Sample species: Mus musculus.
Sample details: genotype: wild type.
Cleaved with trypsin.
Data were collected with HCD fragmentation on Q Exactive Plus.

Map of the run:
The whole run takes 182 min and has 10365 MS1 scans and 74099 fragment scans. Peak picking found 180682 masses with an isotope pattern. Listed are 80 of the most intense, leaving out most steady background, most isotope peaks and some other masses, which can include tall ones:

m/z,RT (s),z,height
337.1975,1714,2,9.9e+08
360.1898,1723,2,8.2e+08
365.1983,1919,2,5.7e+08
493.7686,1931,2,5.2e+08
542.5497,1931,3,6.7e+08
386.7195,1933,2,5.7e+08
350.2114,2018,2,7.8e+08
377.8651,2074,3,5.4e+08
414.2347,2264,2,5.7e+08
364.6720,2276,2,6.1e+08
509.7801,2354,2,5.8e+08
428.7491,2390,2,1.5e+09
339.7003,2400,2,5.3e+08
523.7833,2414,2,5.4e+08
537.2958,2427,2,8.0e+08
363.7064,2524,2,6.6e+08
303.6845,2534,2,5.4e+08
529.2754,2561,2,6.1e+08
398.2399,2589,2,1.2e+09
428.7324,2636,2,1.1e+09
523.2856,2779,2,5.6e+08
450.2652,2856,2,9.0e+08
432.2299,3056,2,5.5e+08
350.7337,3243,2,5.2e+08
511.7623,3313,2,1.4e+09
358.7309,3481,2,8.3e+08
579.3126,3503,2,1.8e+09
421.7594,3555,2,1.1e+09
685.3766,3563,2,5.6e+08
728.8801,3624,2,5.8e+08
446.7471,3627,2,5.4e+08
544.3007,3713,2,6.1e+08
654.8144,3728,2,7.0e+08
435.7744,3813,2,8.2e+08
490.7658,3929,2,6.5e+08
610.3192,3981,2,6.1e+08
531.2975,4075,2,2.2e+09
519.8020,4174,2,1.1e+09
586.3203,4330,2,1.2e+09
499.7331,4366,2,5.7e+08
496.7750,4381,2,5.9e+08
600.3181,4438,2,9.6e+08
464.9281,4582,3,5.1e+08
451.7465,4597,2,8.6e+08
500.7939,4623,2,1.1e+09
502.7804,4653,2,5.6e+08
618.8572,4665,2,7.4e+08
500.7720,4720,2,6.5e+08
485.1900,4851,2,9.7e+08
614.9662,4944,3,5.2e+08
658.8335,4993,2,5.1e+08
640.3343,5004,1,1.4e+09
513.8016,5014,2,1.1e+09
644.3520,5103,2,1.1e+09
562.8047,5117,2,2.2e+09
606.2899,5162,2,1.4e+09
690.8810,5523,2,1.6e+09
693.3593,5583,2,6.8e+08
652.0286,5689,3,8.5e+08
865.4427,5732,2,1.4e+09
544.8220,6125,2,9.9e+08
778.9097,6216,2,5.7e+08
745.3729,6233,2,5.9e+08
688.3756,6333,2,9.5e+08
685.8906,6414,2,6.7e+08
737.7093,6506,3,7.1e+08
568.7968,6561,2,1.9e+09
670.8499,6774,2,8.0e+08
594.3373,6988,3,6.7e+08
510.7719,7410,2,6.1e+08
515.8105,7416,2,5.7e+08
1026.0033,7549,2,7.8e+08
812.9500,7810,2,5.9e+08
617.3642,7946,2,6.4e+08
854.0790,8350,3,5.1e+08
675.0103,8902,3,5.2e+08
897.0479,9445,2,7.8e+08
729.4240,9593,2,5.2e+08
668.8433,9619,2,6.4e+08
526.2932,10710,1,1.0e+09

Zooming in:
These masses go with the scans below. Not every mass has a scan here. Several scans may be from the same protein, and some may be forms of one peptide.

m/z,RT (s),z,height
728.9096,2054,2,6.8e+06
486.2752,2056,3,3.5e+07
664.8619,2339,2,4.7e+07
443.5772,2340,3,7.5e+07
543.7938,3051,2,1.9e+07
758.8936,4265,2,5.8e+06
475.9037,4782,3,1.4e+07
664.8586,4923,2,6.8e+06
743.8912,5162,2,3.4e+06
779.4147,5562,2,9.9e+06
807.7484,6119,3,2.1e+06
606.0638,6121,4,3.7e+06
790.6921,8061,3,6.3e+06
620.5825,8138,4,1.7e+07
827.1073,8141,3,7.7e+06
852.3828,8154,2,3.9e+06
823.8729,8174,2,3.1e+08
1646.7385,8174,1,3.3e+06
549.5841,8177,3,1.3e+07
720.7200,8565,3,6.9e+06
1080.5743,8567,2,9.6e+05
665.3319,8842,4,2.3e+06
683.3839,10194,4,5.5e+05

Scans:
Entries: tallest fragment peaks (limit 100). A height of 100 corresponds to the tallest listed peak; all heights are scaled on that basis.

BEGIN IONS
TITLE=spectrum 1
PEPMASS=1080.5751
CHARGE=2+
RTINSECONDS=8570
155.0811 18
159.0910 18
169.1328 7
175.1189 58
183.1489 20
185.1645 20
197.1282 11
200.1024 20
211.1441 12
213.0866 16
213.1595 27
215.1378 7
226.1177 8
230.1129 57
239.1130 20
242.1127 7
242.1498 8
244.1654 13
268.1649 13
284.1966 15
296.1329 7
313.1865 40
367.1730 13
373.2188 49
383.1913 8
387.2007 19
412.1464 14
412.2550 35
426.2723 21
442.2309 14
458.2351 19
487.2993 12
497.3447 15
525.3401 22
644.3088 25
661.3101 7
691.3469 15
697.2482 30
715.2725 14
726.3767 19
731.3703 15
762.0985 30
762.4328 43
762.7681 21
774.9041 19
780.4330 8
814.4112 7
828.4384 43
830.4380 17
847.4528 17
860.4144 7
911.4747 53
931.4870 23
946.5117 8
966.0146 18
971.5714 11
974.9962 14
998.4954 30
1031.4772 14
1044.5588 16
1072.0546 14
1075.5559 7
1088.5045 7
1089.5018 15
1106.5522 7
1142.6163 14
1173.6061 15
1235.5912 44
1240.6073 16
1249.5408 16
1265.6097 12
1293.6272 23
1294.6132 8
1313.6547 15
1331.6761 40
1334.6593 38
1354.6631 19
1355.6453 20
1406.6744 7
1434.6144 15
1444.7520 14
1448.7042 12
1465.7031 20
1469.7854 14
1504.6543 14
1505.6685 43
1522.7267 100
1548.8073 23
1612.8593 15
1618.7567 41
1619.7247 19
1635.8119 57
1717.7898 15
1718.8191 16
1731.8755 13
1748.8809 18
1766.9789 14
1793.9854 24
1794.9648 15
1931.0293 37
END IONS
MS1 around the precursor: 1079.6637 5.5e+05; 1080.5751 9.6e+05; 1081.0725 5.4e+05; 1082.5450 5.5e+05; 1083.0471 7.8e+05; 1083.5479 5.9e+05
Identified fragments:
230.1129 y2
367.1730 y3
691.3469 y6
847.4528 y7
946.5117 y8
1075.5559 y9
1235.5912 y10
1334.6593 y11
1465.7031 y12
1522.7267 y13
1635.8119 y14
1748.8809 y15
213.1595 b2
284.1966 b3
412.2550 b4
525.3401 b5
1469.7854 b13
1793.9854 b16
1931.0293 b17
966.0146 b17^2
213.0866 y2-NH3
830.4380 y7-NH3
1618.7567 y14-NH3
1731.8755 y15-NH3
185.1645 a2
497.3447 a5
1072.0546 parent-NH3^2
313.1865 internal-LAQ
426.2723 internal-LAQL
Assignment: VLAQLLGMVC(cam)EVRPQVHPN [99%]
Source protein: V-type proton ATPase subunit G 2 (Atp6v1g2, Q9WTT4)

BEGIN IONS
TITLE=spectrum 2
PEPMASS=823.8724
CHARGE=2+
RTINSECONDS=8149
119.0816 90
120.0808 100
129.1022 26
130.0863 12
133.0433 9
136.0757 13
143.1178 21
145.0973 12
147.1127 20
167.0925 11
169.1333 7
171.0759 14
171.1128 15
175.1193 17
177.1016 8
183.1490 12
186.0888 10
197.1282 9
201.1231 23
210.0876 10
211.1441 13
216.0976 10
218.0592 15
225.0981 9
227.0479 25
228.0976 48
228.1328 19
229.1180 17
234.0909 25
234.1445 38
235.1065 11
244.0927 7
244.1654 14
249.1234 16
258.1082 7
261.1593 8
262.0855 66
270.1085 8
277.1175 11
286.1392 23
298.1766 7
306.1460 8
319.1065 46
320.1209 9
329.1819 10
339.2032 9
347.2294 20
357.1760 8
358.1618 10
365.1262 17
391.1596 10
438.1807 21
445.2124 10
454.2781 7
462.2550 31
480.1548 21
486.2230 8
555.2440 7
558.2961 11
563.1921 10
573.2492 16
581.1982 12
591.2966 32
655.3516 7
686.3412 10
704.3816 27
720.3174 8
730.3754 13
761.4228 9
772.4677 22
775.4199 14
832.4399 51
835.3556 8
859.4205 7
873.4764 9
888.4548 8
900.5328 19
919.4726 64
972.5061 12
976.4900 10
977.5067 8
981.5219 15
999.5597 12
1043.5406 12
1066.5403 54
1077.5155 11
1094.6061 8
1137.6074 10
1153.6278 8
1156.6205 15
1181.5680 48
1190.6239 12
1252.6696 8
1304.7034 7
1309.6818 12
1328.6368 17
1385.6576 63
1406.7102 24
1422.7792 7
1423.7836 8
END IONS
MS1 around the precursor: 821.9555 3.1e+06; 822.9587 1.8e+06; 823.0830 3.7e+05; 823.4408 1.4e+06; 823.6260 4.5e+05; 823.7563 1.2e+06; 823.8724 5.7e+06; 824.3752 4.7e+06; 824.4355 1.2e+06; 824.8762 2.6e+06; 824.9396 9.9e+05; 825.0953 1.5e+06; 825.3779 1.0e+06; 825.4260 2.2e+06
Identified fragments:
147.1127 y1
234.1445 y2
347.2294 y3
462.2550 y4
591.2966 y5
704.3816 y6
775.4199 y7
832.4399 y8
919.4726 y9
1066.5403 y10
1181.5680 y11
1328.6368 y12
1385.6576 y13
262.0855 b2
319.1065 b3
581.1982 b5
129.1022 y1-H2O
130.0863 y1-NH3
563.1921 b5-H2O
234.0909 a2
201.1231 internal-IS
216.0976 internal-SGA
218.0592 internal-C(cam)G
229.1180 internal-DI
235.1065 internal-FS
320.1209 internal-GFD
329.1819 internal-SGAL
358.1618 internal-LED
365.1262 internal-C(cam)GF
480.1548 internal-C(cam)GFD
120.0808 immonium F
133.0433 immonium C(cam)
Assignment: TC(cam)GFDFSGALEDISK [99%]
Source protein: Aspartate aminotransferase, mitochondrial (Got2, P05202)

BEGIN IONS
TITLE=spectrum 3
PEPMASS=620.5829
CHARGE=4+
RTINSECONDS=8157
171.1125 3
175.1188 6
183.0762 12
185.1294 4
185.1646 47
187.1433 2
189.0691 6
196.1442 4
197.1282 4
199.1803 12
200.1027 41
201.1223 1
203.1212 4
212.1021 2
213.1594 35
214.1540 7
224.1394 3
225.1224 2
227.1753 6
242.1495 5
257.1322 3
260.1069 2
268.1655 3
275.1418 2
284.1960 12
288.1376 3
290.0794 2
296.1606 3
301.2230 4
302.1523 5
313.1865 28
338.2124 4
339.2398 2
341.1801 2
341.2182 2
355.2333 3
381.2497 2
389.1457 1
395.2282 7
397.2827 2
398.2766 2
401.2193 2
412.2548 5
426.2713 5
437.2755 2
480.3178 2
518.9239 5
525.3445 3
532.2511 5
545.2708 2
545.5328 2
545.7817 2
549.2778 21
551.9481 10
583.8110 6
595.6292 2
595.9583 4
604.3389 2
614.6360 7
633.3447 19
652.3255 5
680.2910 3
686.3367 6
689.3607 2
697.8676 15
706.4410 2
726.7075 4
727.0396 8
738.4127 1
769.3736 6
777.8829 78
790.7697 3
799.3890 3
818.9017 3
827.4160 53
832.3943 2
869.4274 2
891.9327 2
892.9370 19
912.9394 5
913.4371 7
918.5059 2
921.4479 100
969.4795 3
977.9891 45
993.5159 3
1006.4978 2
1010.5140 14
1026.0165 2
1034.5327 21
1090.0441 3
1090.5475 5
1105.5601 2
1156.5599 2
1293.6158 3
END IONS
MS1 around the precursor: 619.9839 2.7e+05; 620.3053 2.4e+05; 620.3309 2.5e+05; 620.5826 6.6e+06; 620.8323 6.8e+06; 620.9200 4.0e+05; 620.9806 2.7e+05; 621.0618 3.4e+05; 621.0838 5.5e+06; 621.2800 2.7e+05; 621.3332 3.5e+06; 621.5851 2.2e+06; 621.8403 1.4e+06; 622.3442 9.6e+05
Compared with scan 1, this peptide measures about 319.17 Da heavier. Shared peaks include scan 1's b2, b3, b4 and b5. Shifted by that mass: that scan's y2 to 549.2778 (y4 here), y3 to 686.3367 (y5 here), y6 to 1010.5140 (y8 here).
Identified fragments:
175.1188 y1
549.2778 y4
275.1418 y4^2
686.3367 y5
1010.5140 y8
583.8110 y9^2
633.3447 y10^2
697.8676 y11^2
777.8829 y12^2
518.9239 y12^3
827.4160 y13^2
551.9481 y13^3
892.9370 y14^2
595.6292 y14^3
921.4479 y15^2
614.6360 y15^3
977.9891 y16^2
652.3255 y16^3
1034.5327 y17^2
213.1594 b2
284.1960 b3
412.2548 b4
525.3445 b5
532.2511 y4-NH3
689.3607 y11-NH3^2
769.3736 y12-NH3^2
818.9017 y13-NH3^2
912.9394 y15-NH3^2
969.4795 y16-NH3^2
1026.0165 y17-NH3^2
1090.0441 y18-NH3^2
395.2282 b4-NH3
185.1646 a2
171.1125 internal-LG
185.1294 internal-LA
189.0691 internal-GM
199.1803 internal-LL-CO
200.1027 internal-AQ
212.1021 internal-PN
214.1540 internal-QL-CO
227.1753 internal-LL
242.1495 internal-QL
260.1069 internal-VC(cam)
288.1376 internal-GMV
290.0794 internal-C(cam)E
302.1523 internal-LGM
313.1865 internal-LAQ
355.2333 internal-QLL
389.1457 internal-VC(cam)E
401.2193 internal-LGMV
426.2713 internal-LAQL
595.9583 y14^3 isotope
913.4371 y15-NH3^2 isotope
1090.5475 y18-NH3^2 isotope
Assignment: VLAQLLGMVC(cam)EVRPQVHPNYR [99%]
Source protein: V-type proton ATPase subunit G 2 (Atp6v1g2, Q9WTT4)

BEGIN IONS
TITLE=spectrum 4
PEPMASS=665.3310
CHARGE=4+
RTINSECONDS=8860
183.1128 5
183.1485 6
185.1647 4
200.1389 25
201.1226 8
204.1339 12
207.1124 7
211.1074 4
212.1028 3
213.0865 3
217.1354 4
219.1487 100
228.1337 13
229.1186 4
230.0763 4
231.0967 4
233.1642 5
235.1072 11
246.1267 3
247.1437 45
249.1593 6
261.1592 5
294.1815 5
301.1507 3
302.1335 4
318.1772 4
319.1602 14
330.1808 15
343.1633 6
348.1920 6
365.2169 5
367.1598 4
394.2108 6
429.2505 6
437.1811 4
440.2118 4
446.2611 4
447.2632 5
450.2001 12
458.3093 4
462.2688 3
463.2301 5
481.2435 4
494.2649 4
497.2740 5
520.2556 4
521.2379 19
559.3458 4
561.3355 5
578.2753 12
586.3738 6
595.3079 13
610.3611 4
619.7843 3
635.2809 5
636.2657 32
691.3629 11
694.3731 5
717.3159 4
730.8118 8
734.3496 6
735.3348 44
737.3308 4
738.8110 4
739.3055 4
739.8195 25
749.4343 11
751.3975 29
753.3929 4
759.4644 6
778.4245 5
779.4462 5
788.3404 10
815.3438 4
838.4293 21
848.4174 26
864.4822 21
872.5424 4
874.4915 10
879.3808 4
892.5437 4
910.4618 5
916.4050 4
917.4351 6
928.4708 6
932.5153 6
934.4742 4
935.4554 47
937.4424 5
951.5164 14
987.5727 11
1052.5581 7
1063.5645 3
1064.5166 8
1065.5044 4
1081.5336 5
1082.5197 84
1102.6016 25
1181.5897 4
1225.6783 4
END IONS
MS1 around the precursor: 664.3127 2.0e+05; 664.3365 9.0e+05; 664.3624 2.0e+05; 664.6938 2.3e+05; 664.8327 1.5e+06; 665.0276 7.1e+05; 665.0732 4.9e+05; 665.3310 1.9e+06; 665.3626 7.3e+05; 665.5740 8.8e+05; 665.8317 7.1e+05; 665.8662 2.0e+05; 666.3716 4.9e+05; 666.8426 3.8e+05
Identified fragments:
294.1815 y2
365.2169 y3
183.1128 y3^2
494.2649 y4
595.3079 y5
694.3731 y6
751.3975 y7
864.4822 y8
348.1920 y3-NH3
Assignment: ASSWWTHVEMGPPDPILGVTEAFK isolated at M+3 [90%]
Source protein: Aspartate aminotransferase, mitochondrial (Got2, P05202)

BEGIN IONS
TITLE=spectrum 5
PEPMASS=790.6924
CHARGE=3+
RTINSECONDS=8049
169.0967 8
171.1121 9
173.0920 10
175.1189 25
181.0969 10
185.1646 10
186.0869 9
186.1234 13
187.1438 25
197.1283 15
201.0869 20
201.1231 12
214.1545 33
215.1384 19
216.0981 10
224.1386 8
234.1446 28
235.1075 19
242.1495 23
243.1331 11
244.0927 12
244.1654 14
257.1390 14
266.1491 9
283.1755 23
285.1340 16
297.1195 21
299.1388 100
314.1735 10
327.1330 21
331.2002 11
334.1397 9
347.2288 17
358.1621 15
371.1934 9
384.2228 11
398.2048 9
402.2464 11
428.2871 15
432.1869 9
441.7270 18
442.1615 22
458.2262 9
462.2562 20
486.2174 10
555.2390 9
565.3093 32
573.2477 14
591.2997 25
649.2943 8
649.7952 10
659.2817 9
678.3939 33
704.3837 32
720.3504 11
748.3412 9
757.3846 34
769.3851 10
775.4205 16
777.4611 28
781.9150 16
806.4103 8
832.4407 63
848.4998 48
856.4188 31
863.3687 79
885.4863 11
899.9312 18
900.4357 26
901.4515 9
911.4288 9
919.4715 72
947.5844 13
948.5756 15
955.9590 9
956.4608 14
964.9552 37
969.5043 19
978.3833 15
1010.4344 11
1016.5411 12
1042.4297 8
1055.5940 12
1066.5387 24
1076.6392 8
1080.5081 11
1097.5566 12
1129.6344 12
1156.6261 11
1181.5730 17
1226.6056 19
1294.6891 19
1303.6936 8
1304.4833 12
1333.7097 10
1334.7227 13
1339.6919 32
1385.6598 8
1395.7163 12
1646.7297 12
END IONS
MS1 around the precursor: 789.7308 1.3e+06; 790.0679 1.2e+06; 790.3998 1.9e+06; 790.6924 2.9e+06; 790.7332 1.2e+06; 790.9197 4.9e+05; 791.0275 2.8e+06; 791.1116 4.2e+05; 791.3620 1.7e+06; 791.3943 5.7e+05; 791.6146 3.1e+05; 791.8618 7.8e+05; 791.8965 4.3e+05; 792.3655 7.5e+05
Against scan 2, this peptide measures about 723.33 Da heavier. The peaks in common include scan 2's y5, y6, y7, y8, y9, y10, y11 and y13. Shifted by that mass: scan 2's b3 to 1042.4297 (b8 here).
Identified fragments:
234.1446 y2
347.2288 y3
462.2562 y4
591.2997 y5
704.3837 y6
775.4205 y7
832.4407 y8
919.4715 y9
1066.5387 y10
1181.5730 y11
1385.6598 y13
1646.7297 y15
964.9552 y17^2
327.1330 b2
442.1615 b3
1042.4297 b8
955.9590 y17-H2O^2
299.1388 a2
216.0981 internal-SGA
242.1495 internal-GAL
314.1735 internal-ALE
358.1621 internal-LED
371.1934 internal-GALE
384.2228 internal-PK(cam)T
398.2048 internal-DPK(cam)
748.3412 internal-PK(cam)TC(cam)GF
956.4608 y17-H2O^2 isotope
Assignment: YYDPK(cam)TC(cam)GFDFSGALEDISK [70%]
Source protein: Aspartate aminotransferase, mitochondrial (Got2, P05202), if the peptide is right

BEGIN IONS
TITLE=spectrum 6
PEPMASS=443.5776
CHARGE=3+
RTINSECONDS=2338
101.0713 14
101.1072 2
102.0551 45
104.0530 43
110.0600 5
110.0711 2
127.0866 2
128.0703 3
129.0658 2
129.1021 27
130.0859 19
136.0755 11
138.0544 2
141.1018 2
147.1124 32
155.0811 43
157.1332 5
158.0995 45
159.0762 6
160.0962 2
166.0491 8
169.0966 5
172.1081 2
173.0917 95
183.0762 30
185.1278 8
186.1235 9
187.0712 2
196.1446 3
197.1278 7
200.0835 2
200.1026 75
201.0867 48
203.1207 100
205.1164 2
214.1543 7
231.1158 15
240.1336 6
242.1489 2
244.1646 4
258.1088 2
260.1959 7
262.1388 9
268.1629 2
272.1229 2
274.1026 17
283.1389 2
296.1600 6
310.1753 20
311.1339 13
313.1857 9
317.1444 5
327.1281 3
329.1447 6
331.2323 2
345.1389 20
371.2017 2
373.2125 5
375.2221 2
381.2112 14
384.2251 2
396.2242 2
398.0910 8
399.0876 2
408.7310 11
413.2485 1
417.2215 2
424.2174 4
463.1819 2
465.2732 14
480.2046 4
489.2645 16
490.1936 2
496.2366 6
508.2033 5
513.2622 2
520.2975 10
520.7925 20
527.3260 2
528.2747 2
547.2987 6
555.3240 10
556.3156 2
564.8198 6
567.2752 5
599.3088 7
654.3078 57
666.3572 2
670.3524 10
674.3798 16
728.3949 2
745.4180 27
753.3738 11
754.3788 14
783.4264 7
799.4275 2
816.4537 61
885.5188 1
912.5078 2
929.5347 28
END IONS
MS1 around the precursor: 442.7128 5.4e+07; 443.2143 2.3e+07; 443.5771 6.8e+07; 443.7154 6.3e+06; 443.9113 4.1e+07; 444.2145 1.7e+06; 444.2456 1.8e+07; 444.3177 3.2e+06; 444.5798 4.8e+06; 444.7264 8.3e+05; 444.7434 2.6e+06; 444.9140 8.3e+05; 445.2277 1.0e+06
Identified fragments:
147.1124 y1
262.1388 y2
375.2221 y3
489.2645 y4
674.3798 y5
745.4180 y6
373.2125 y6^2
816.4537 y7
408.7310 y7^2
929.5347 y8
465.2732 y8^2
564.8198 y10^2
201.0867 b2
272.1229 b3
513.2622 b5
129.1021 y1-H2O
130.0859 y1-NH3
728.3949 y6-NH3
799.4275 y7-NH3
912.5078 y8-NH3
520.2975 y9-H2O^2
520.7925 y9-NH3^2
183.0762 b2-H2O
496.2366 b5-NH3
567.2752 b6-NH3
173.0917 a2
311.1339 internal-EAQ-H2O
313.1857 internal-AQI
329.1447 internal-EAQ
371.2017 internal-AK(cam)N
384.2251 internal-AQIA
413.2485 internal-K(cam)NL
528.2747 internal-K(cam)NLD
101.0713 immonium Q
101.1072 immonium K
102.0551 immonium E
Assignment: AEAQIAAK(cam)NLDK [75%]
Source protein: Aspartate aminotransferase, mitochondrial (Got2, P05202), if the peptide is right

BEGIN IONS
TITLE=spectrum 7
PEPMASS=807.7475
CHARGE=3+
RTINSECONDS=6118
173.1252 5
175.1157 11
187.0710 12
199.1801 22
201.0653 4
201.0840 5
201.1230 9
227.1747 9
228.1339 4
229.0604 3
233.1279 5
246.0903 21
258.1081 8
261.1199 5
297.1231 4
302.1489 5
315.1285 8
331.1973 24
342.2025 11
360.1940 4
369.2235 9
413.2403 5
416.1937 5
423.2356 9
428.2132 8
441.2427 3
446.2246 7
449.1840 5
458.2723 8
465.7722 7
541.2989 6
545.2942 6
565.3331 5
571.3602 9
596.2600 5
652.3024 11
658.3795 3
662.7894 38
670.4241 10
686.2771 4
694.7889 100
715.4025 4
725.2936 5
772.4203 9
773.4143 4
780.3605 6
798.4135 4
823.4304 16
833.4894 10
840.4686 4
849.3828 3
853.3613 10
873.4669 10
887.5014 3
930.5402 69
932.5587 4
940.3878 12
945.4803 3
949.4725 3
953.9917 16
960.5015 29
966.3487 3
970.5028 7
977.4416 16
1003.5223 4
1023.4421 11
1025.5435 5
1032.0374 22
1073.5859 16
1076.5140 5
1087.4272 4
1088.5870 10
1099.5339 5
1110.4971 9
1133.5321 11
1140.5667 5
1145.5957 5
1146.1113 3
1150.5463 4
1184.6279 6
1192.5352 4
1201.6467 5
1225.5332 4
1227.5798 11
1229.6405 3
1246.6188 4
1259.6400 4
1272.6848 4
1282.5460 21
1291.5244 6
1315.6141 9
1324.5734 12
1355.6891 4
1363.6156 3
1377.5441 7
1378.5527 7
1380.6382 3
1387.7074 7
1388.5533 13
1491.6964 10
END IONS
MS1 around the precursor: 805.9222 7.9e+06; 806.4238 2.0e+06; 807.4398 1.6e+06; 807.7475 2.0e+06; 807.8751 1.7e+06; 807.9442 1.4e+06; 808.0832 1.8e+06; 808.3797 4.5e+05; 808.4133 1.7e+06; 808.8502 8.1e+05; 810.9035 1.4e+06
Identified fragments:
175.1157 y1
458.2723 y4
571.3602 y5
670.4241 y6
833.4894 y7
930.5402 y8
465.7722 y8^2
953.9917 y17^2
1003.5223 y18^2
1032.0374 y19^2
1088.5870 y20^2
1145.5957 y21^2
246.0903 b2
416.1937 b4
1192.5352 b11
1363.6156 b13
1491.6964 b14
441.2427 y4-NH3
945.4803 y17-NH3^2
229.0604 b2-NH3
228.1339 internal-VGA
360.1940 internal-PYV
Assignment: MNLGVGAYRDDNGKPYVLPSVR [99%]
Source protein: Aspartate aminotransferase, mitochondrial (Got2, P05202)
Likely interfering peptide: LLDAQLSTGGIVDPSK (2+, m/z 807.44): b2 227.1747, y3 331.1973, b3 342.2025, b4 413.2403, y4 446.2246, b5 541.2989, y5 545.2942, y6 658.3795, y7 715.4025, y8 772.4203, y9 873.4669, y10 960.5015, y11 1073.5859, y12 1201.6467, y13 1272.6848, y14 1387.7074

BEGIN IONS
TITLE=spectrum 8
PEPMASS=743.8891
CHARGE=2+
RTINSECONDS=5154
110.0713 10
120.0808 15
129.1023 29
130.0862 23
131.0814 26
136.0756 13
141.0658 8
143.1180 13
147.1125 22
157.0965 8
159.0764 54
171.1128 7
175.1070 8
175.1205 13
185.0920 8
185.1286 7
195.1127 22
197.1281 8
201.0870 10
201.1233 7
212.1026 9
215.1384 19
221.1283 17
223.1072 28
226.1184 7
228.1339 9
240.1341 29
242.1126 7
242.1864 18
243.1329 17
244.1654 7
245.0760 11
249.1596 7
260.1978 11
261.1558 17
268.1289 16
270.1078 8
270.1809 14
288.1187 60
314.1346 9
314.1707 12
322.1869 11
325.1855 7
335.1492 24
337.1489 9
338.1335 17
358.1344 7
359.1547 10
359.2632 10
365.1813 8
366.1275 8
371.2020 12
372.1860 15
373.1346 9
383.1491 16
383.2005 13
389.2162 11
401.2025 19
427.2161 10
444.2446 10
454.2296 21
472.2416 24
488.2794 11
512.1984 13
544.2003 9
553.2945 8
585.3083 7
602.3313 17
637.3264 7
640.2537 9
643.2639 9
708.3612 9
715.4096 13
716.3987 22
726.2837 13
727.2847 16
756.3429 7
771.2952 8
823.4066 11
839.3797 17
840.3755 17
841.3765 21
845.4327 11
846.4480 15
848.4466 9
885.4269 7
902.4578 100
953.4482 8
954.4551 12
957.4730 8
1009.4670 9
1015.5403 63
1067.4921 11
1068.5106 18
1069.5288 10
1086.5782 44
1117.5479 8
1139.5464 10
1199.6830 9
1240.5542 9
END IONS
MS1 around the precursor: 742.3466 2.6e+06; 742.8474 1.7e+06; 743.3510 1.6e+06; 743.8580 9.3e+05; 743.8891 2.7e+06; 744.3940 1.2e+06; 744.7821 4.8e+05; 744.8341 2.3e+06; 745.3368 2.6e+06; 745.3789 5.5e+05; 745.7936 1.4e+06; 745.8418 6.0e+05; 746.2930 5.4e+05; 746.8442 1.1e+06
Identified fragments:
147.1125 y1
260.1978 y2
359.2632 y3
716.3987 y6
845.4327 y7
902.4578 y8
1015.5403 y9
1086.5782 y10
159.0764 b2
288.1187 b3
401.2025 b4
472.2416 b5
885.4269 b9
129.1023 y1-H2O
130.0862 y1-NH3
242.1864 y2-H2O
141.0658 b2-H2O
270.1078 b3-H2O
454.2296 b5-H2O
131.0814 a2
444.2446 a5
314.1707 internal-AEL
358.1344 internal-ENN
Assignment: SAELALGENNEVLK [99%]
Source protein: Aspartate aminotransferase, mitochondrial (Got2, P05202)

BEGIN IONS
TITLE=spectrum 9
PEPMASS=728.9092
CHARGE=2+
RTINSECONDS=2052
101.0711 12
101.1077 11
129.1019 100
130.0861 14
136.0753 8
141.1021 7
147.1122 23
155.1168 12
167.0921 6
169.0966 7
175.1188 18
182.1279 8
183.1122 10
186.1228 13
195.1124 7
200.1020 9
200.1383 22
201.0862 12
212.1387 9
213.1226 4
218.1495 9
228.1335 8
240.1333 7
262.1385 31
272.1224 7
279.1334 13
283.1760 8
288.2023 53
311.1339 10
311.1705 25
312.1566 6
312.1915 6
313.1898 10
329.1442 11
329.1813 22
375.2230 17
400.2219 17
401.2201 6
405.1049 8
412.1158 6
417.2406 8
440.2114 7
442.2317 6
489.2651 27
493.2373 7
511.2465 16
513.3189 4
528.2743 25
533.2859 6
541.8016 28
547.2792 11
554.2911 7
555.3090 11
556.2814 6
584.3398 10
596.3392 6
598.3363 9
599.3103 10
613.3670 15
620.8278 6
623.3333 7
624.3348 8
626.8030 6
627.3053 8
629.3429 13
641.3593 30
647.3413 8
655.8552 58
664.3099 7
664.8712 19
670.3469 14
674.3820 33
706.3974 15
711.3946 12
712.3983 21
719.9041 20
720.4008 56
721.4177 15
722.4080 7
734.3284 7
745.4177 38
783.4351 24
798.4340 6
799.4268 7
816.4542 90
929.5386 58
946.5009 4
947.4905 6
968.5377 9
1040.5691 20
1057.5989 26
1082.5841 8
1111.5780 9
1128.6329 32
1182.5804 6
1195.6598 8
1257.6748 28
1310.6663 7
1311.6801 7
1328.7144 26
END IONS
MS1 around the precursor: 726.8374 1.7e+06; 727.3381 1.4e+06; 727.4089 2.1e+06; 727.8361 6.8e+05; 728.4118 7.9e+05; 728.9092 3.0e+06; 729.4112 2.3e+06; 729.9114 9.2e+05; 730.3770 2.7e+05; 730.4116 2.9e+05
Identified fragments:
147.1122 y1
262.1385 y2
375.2230 y3
489.2651 y4
674.3820 y5
745.4177 y6
816.4542 y7
929.5386 y8
1057.5989 y9
1128.6329 y10
1257.6748 y11
629.3429 y11^2
1328.7144 y12
200.1383 b2
329.1813 b3
400.2219 b4
528.2743 b5
641.3593 b6
712.3983 b7
783.4351 b8
1082.5841 b10
541.8016 b10^2
598.3363 b11^2
655.8552 b12^2
129.1019 y1-H2O
130.0861 y1-NH3
799.4268 y7-NH3
1040.5691 y9-NH3
620.8278 y11-NH3^2
1311.6801 y12-NH3
182.1279 b2-H2O
183.1122 b2-NH3
311.1705 b3-H2O
312.1566 b3-NH3
511.2465 b5-NH3
624.3348 b6-NH3
533.2859 b10-NH3^2
647.3413 b12-NH3^2
101.1077 a1
613.3670 a6
719.9041 parent-H2O^2
720.4008 parent-NH3^2
200.1020 internal-AQ
201.0862 internal-AE
228.1335 internal-NL
272.1224 internal-AEA
311.1339 internal-EAQ-H2O
329.1442 internal-EAQ
442.2317 internal-EAQI
101.0711 immonium Q
Assignment: KAEAQIAAK(cam)NLDK [90%]
Source protein: Aspartate aminotransferase, mitochondrial (Got2, P05202)

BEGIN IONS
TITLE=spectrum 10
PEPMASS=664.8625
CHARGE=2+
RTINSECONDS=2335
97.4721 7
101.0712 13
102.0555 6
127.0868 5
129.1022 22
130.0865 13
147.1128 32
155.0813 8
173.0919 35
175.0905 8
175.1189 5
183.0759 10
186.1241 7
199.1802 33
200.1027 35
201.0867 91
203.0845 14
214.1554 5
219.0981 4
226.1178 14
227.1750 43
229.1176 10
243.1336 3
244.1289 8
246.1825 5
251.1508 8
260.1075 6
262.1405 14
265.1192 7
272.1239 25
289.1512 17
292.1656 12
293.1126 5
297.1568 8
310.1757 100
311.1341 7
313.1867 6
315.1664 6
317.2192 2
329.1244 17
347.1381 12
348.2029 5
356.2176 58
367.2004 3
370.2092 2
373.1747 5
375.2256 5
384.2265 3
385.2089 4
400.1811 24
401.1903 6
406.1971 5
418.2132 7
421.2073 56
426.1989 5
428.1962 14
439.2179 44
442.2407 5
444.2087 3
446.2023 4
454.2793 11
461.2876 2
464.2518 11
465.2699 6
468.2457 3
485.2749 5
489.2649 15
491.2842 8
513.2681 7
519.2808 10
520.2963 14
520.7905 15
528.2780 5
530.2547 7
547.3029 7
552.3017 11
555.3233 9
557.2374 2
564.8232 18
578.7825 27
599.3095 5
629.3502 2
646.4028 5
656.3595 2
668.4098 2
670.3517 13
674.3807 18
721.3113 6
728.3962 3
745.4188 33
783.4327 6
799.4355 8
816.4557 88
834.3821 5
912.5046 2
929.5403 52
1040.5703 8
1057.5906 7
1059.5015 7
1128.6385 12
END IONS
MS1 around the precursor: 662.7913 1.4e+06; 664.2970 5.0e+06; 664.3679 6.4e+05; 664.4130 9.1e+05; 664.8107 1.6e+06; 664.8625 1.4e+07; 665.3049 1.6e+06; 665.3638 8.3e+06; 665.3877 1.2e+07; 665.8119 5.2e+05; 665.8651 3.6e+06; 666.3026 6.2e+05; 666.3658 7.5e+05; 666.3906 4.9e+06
Against scan 9, this peptide measures about 128.09 Da lighter. The peaks in common include that scan's y4, y5, y6, y7, y8, y9, y10 and y11^2. Shifted by that mass: that scan's b3 to 201.0867 (b2 here), b4 to 272.1239 (b3 here), b5 to 400.1811 (b4 here), b6 to 513.2681 (b5 here).
Identified fragments:
147.1128 y1
262.1405 y2
375.2256 y3
489.2649 y4
674.3807 y5
745.4188 y6
816.4557 y7
929.5403 y8
465.2699 y8^2
1057.5906 y9
1128.6385 y10
564.8232 y10^2
629.3502 y11^2
201.0867 b2
272.1239 b3
400.1811 b4
513.2681 b5
129.1022 y1-H2O
130.0865 y1-NH3
728.3962 y6-NH3
799.4355 y7-NH3
912.5046 y8-NH3
1040.5703 y9-NH3
520.2963 y9-H2O^2
520.7905 y9-NH3^2
183.0759 b2-H2O
173.0919 a2
244.1289 a3
485.2749 a5
313.1867 internal-AQI
384.2265 internal-AQIA
442.2407 internal-AAK(cam)N
528.2780 internal-K(cam)NLD
101.0712 immonium Q
102.0555 immonium E
Assignment: AEAQIAAK(cam)NLDK [75%]
Source protein: Aspartate aminotransferase, mitochondrial (Got2, P05202), if the peptide is right

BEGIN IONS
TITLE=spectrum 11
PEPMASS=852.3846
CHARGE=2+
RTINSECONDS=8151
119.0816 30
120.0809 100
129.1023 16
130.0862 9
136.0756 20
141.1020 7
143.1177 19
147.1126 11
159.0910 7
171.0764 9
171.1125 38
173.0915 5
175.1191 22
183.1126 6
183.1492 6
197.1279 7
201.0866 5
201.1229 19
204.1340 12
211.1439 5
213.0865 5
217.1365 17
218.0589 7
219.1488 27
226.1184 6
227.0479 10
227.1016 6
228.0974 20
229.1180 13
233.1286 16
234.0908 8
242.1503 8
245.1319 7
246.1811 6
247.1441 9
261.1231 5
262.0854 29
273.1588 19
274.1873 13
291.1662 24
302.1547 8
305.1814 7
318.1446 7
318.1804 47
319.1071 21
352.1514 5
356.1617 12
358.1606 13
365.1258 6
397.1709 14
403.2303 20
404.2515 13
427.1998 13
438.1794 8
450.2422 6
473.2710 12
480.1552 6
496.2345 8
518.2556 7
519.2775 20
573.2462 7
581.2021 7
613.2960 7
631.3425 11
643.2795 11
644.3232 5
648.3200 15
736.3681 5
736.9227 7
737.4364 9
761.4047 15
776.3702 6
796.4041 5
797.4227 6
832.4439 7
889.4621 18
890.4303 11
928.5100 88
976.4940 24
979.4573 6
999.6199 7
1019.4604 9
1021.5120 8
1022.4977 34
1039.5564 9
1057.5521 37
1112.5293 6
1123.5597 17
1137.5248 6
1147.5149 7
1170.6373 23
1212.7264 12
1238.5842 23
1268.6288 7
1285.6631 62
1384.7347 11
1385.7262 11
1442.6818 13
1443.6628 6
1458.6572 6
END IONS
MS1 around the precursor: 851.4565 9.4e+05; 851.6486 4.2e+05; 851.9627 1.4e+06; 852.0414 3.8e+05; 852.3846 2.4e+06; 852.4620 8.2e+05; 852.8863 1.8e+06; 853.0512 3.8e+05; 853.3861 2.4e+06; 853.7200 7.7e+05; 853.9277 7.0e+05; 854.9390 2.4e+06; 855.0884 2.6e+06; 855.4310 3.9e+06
Identified fragments: no ion series assigned
Assignment: unidentified

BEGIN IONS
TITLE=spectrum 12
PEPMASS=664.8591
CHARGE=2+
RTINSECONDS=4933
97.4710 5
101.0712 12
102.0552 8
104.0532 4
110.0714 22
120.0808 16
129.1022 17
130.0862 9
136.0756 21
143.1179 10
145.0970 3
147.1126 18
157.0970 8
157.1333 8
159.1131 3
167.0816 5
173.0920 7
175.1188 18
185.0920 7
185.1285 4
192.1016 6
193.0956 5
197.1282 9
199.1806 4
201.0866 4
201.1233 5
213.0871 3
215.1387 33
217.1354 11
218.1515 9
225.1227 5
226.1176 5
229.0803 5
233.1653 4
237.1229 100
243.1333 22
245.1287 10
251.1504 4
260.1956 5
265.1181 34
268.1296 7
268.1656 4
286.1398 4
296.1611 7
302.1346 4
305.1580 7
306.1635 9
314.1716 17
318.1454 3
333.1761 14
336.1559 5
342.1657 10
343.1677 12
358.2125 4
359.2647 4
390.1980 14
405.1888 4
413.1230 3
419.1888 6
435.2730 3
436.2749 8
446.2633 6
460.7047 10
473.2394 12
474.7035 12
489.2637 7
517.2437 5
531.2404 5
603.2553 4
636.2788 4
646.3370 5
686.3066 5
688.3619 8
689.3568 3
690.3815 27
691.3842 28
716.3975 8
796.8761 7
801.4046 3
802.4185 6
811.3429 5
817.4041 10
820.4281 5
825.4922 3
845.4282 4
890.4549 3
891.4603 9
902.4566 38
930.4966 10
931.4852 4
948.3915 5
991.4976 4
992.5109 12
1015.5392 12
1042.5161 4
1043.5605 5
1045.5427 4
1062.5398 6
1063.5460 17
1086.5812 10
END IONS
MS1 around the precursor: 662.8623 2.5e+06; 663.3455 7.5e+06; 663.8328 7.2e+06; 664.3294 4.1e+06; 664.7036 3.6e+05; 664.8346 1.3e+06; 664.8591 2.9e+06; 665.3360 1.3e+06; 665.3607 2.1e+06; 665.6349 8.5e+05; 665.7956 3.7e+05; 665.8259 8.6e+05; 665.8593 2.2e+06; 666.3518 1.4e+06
Relative to scan 8, the neutral mass is about 158.06 Da lighter. Shared peaks include scan 8's y1, y2, y3, y6, y7, y8, y9 and y10.
Identified fragments:
147.1126 y1
260.1956 y2
359.2647 y3
716.3975 y6
845.4282 y7
902.4566 y8
1015.5392 y9
1086.5812 y10
243.1333 b2
314.1716 b3
129.1022 y1-H2O
130.0862 y1-NH3
225.1227 b2-H2O
296.1611 b3-H2O
102.0552 a1
215.1387 a2
Assignment: ELALGENNEVLK [99%]
Source protein: Aspartate aminotransferase, mitochondrial (Got2, P05202)

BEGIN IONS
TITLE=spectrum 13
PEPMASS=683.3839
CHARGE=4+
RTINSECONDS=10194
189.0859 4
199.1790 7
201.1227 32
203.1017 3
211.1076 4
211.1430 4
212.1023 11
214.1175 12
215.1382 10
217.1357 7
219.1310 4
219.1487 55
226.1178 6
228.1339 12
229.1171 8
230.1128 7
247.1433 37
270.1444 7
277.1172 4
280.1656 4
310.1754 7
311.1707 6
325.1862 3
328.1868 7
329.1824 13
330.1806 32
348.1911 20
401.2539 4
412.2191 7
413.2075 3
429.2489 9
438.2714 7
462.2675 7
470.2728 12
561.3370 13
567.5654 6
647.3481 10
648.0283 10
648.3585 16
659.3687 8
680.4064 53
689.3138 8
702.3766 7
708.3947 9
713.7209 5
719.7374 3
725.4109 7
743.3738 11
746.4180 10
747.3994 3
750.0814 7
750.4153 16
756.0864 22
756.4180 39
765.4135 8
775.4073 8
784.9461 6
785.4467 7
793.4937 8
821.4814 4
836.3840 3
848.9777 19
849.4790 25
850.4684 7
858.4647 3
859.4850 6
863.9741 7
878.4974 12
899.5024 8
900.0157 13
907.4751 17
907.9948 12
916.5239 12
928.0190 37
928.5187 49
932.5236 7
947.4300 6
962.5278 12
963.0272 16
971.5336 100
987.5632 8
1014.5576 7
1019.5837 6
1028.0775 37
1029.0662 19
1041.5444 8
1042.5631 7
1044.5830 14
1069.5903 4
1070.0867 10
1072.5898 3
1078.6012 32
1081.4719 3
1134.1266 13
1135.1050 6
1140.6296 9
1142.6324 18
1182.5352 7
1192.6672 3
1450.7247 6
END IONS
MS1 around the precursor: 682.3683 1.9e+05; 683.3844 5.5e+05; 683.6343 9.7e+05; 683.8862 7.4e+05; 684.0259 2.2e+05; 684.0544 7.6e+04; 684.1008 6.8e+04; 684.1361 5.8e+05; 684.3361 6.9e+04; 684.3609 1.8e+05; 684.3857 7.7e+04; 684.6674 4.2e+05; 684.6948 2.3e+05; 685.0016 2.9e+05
Identified fragments:
725.4109 y5
280.1656 y6^3
1072.5898 y8
784.9461 y13^2
848.9777 y15^2
899.5024 y16^2
928.0190 y17^2
971.5336 y18^2
648.0283 y18^3
1028.0775 y19^2
1078.6012 y20^2
1142.6324 y21^2
247.1433 b2
348.1911 b3
962.5278 y18-H2O^2
963.0272 y18-NH3^2
1069.5903 y20-H2O^2
1070.0867 y20-NH3^2
1134.1266 y21-NH3^2
330.1806 b3-H2O
429.2489 b4-H2O
858.4647 b8-H2O
785.4467 b16-H2O^2
219.1487 a2
201.1227 internal-VT
212.1023 internal-QT-H2O
215.1382 internal-TI
228.1339 internal-VQ
230.1128 internal-QT
311.1707 internal-TVQ-H2O
329.1824 internal-TVQ
648.3585 y18^3 isotope
849.4790 y15^2 isotope
928.5187 y17^2 isotope
Assignment: FVTVQTISGTGALRVGASFLQRFFK [99%]
Source protein: Aspartate aminotransferase, mitochondrial (Got2, P05202)

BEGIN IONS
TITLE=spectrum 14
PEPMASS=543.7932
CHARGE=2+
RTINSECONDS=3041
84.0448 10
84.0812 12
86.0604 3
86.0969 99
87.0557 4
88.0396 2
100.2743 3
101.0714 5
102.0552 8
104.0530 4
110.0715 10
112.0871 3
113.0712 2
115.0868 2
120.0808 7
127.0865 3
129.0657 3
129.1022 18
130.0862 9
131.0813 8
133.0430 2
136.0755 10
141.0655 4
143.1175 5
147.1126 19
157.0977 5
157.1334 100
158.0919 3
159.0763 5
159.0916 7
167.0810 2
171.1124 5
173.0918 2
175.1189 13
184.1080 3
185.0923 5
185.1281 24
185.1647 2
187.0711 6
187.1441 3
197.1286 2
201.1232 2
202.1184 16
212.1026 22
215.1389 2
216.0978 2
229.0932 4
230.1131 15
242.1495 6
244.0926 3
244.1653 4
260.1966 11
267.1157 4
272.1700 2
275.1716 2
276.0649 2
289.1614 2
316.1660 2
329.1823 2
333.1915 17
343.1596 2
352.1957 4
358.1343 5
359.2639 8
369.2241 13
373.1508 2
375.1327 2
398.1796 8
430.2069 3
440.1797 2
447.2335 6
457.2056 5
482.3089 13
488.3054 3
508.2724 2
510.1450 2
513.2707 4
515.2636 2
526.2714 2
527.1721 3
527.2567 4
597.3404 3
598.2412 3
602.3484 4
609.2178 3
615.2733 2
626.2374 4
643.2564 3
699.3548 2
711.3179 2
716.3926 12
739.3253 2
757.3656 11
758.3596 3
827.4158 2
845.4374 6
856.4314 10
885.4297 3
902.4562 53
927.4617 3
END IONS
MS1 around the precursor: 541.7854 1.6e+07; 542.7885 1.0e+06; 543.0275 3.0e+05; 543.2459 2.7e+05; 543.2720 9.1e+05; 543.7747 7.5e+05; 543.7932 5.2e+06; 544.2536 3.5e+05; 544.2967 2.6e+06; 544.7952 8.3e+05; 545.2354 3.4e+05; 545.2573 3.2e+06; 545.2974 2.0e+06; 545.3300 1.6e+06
Compared with scan 12, this peptide measures about 242.13 Da lighter. Shared peaks include scan 12's y1, y2, y3, y6, y7 and y8.
Identified fragments:
147.1126 y1
260.1966 y2
359.2639 y3
488.3054 y4
602.3484 y5
716.3926 y6
845.4374 y7
902.4562 y8
508.2724 y9^2
185.1281 b2
242.1495 b3
129.1022 y1-H2O
130.0862 y1-NH3
885.4297 y8-NH3
157.1334 a2
143.1175 internal-LG-CO
159.0763 internal-GE-CO
171.1124 internal-LG
187.0711 internal-GE
216.0978 internal-EN-CO
229.0932 internal-NN
244.0926 internal-EN
343.1596 internal-NEV
358.1343 internal-ENN
457.2056 internal-NNEV
84.0448 immonium E-H2O
84.0812 immonium K-NH3
86.0969 immonium L/I
87.0557 immonium N
102.0552 immonium E
Assignment: ALGENNEVLK [99%]
Source protein: Aspartate aminotransferase, mitochondrial (Got2, P05202)

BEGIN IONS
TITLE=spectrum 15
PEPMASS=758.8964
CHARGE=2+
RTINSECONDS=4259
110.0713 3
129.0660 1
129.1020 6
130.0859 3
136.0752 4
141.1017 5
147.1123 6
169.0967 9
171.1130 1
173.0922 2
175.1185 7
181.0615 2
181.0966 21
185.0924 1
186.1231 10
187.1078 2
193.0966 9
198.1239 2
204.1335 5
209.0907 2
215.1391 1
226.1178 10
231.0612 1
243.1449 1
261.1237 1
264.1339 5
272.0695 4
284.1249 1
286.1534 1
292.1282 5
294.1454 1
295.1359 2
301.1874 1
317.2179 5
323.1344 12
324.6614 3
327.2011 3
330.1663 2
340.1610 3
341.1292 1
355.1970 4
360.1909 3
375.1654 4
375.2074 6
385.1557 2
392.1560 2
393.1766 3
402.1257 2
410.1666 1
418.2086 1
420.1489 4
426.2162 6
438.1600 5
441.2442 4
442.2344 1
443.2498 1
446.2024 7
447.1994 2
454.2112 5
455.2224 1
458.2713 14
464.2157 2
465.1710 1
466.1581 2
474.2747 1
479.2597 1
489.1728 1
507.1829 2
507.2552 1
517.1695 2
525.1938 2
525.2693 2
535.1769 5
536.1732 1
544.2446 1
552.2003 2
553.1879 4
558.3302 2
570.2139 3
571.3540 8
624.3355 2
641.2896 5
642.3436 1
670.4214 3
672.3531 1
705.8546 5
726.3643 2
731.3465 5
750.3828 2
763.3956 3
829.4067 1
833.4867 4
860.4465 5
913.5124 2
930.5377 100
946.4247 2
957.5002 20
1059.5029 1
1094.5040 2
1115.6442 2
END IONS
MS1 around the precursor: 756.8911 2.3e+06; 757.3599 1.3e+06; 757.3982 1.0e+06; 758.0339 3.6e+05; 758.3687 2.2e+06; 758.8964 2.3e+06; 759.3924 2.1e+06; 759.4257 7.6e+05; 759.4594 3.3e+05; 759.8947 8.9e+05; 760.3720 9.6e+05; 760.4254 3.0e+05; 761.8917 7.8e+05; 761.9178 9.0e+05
Against scan 7, the neutral mass is about 904.44 Da lighter. The peaks in common include that scan's y1, y4, y5, y6, y7 and y8.
Identified fragments:
175.1185 y1
458.2713 y4
571.3540 y5
670.4214 y6
833.4867 y7
930.5377 y8
1115.6442 y9
558.3302 y9^2
231.0612 b2
402.1257 b4
946.4247 b8
1059.5029 b9
441.2442 y4-NH3
327.2011 y6-NH3^2
913.5124 y8-NH3
570.2139 b5-NH3
750.3828 parent-NH3^2
360.1909 internal-PYV
136.0752 immonium Y
Assignment: DDNGK(cam)PYVLPSVR [65%]; or (cam)-DDNGKPYVLPSVR [5%]
Same sequence; the site is what is uncertain.
Source protein: Aspartate aminotransferase, mitochondrial (Got2, P05202), if the peptide is right

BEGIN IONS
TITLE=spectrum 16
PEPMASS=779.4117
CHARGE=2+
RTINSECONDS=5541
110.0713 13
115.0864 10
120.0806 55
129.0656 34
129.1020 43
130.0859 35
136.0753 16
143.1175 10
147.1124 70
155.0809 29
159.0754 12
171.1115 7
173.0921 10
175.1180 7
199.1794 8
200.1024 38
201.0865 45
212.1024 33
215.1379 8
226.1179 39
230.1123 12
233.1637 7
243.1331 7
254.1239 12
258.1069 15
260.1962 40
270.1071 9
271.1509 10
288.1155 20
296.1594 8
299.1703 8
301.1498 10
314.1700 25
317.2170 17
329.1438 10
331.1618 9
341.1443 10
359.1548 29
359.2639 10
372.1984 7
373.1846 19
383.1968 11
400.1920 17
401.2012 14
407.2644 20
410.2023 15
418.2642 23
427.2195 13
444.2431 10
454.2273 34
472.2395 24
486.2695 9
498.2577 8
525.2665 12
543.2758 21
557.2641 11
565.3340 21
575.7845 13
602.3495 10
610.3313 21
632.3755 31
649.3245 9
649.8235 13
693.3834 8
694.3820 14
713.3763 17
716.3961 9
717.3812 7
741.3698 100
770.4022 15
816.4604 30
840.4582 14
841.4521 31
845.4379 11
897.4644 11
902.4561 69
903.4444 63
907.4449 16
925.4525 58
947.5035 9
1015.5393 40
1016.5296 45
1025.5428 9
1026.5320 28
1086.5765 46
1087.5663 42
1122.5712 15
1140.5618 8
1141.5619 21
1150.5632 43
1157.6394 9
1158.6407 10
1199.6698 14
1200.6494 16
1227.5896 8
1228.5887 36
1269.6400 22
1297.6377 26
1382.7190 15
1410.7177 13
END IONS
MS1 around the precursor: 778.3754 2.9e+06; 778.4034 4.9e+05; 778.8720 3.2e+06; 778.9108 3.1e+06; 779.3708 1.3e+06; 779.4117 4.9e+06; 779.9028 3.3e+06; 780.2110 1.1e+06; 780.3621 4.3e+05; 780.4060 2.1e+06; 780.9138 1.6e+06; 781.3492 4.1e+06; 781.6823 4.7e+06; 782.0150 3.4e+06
Relative to scan 8, the neutral mass is about 71.05 Da heavier. Recurring here: that scan's y1, y2, y3, y6, y7, y8, y9 and y10. Moved by the same mass: that scan's b3 to 359.1548 (b4 here), b4 to 472.2395 (b5 here), b5 to 543.2758 (b6 here).
Identified fragments:
147.1124 y1
260.1962 y2
359.2639 y3
602.3495 y5
716.3961 y6
845.4379 y7
902.4561 y8
1015.5393 y9
1086.5765 y10
1199.6698 y11
159.0754 b2
230.1123 b3
359.1548 b4
472.2395 b5
543.2758 b6
713.3763 b8
129.1020 y1-H2O
130.0859 y1-NH3
1382.7190 y13-NH3
212.1024 b3-H2O
341.1443 b4-H2O
454.2273 b5-H2O
525.2665 b6-H2O
331.1618 a4
444.2431 a5
770.4022 parent-H2O^2
296.1594 internal-AEL-H2O
314.1700 internal-AEL
401.2012 internal-SAEL
Assignment: ASAELALGENNEVLK [99%]
Source protein: Aspartate aminotransferase, mitochondrial (Got2, P05202)
Likely interfering peptide: NREPLMPSPQFIK (2+, m/z 778.92): b2 271.1509, b3 400.1920, y3 407.2644, b5 610.3313, y5 632.3755, b6 741.3698, y7 816.4604, b8 925.4525, y8 947.5035, b10 1150.5632, y10 1157.6394, b11 1297.6377, b12 1410.7177

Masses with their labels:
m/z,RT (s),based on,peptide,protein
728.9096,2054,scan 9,KAEAQIAAK(cam)NLDK,Got2
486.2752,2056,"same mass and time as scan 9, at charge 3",KAEAQIAAK(cam)NLDK,Got2
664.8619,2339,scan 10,AEAQIAAK(cam)NLDK (uncertain),"Got2, if the peptide is right"
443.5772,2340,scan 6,AEAQIAAK(cam)NLDK (uncertain),"Got2, if the peptide is right"
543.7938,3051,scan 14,ALGENNEVLK,Got2
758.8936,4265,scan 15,DDNGK(cam)PYVLPSVR (uncertain),"Got2, if the peptide is right"
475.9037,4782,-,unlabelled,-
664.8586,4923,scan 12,ELALGENNEVLK,Got2
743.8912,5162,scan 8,SAELALGENNEVLK,Got2
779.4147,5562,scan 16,ASAELALGENNEVLK,Got2
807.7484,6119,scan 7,MNLGVGAYRDDNGKPYVLPSVR,Got2
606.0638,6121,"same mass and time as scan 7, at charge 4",MNLGVGAYRDDNGKPYVLPSVR,Got2
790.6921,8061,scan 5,YYDPK(cam)TC(cam)GFDFSGALEDISK (uncertain),"Got2, if the peptide is right"
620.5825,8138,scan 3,VLAQLLGMVC(cam)EVRPQVHPNYR,Atp6v1g2
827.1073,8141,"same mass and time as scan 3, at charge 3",VLAQLLGMVC(cam)EVRPQVHPNYR,Atp6v1g2
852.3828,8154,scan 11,unlabelled,-
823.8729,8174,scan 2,TC(cam)GFDFSGALEDISK,Got2
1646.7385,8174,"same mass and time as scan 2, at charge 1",TC(cam)GFDFSGALEDISK,Got2
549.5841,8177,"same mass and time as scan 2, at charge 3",TC(cam)GFDFSGALEDISK,Got2
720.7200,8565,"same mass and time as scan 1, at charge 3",VLAQLLGMVC(cam)EVRPQVHPN,Atp6v1g2
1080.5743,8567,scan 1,VLAQLLGMVC(cam)EVRPQVHPN,Atp6v1g2
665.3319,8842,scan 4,ASSWWTHVEMGPPDPILGVTEAFK isolated at M+3,Got2
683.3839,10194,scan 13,FVTVQTISGTGALRVGASFLQRFFK,Got2

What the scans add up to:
- Scans 1 and 3: 2 peptides of V-type proton ATPase subunit G 2 (Atp6v1g2, Q9WTT4). These scans cover residues 95-115 of its 118 residues.
- Scans 2, 4, 7, 8, 9, 12, 13, 14 and 16: 9 peptides of Aspartate aminotransferase, mitochondrial (Got2, P05202). These scans cover residues 29-52, 60-94, 108-122, 126-150 and 186-200 of its 430 residues. Scans 5, 6, 10 and 15 may belong here too.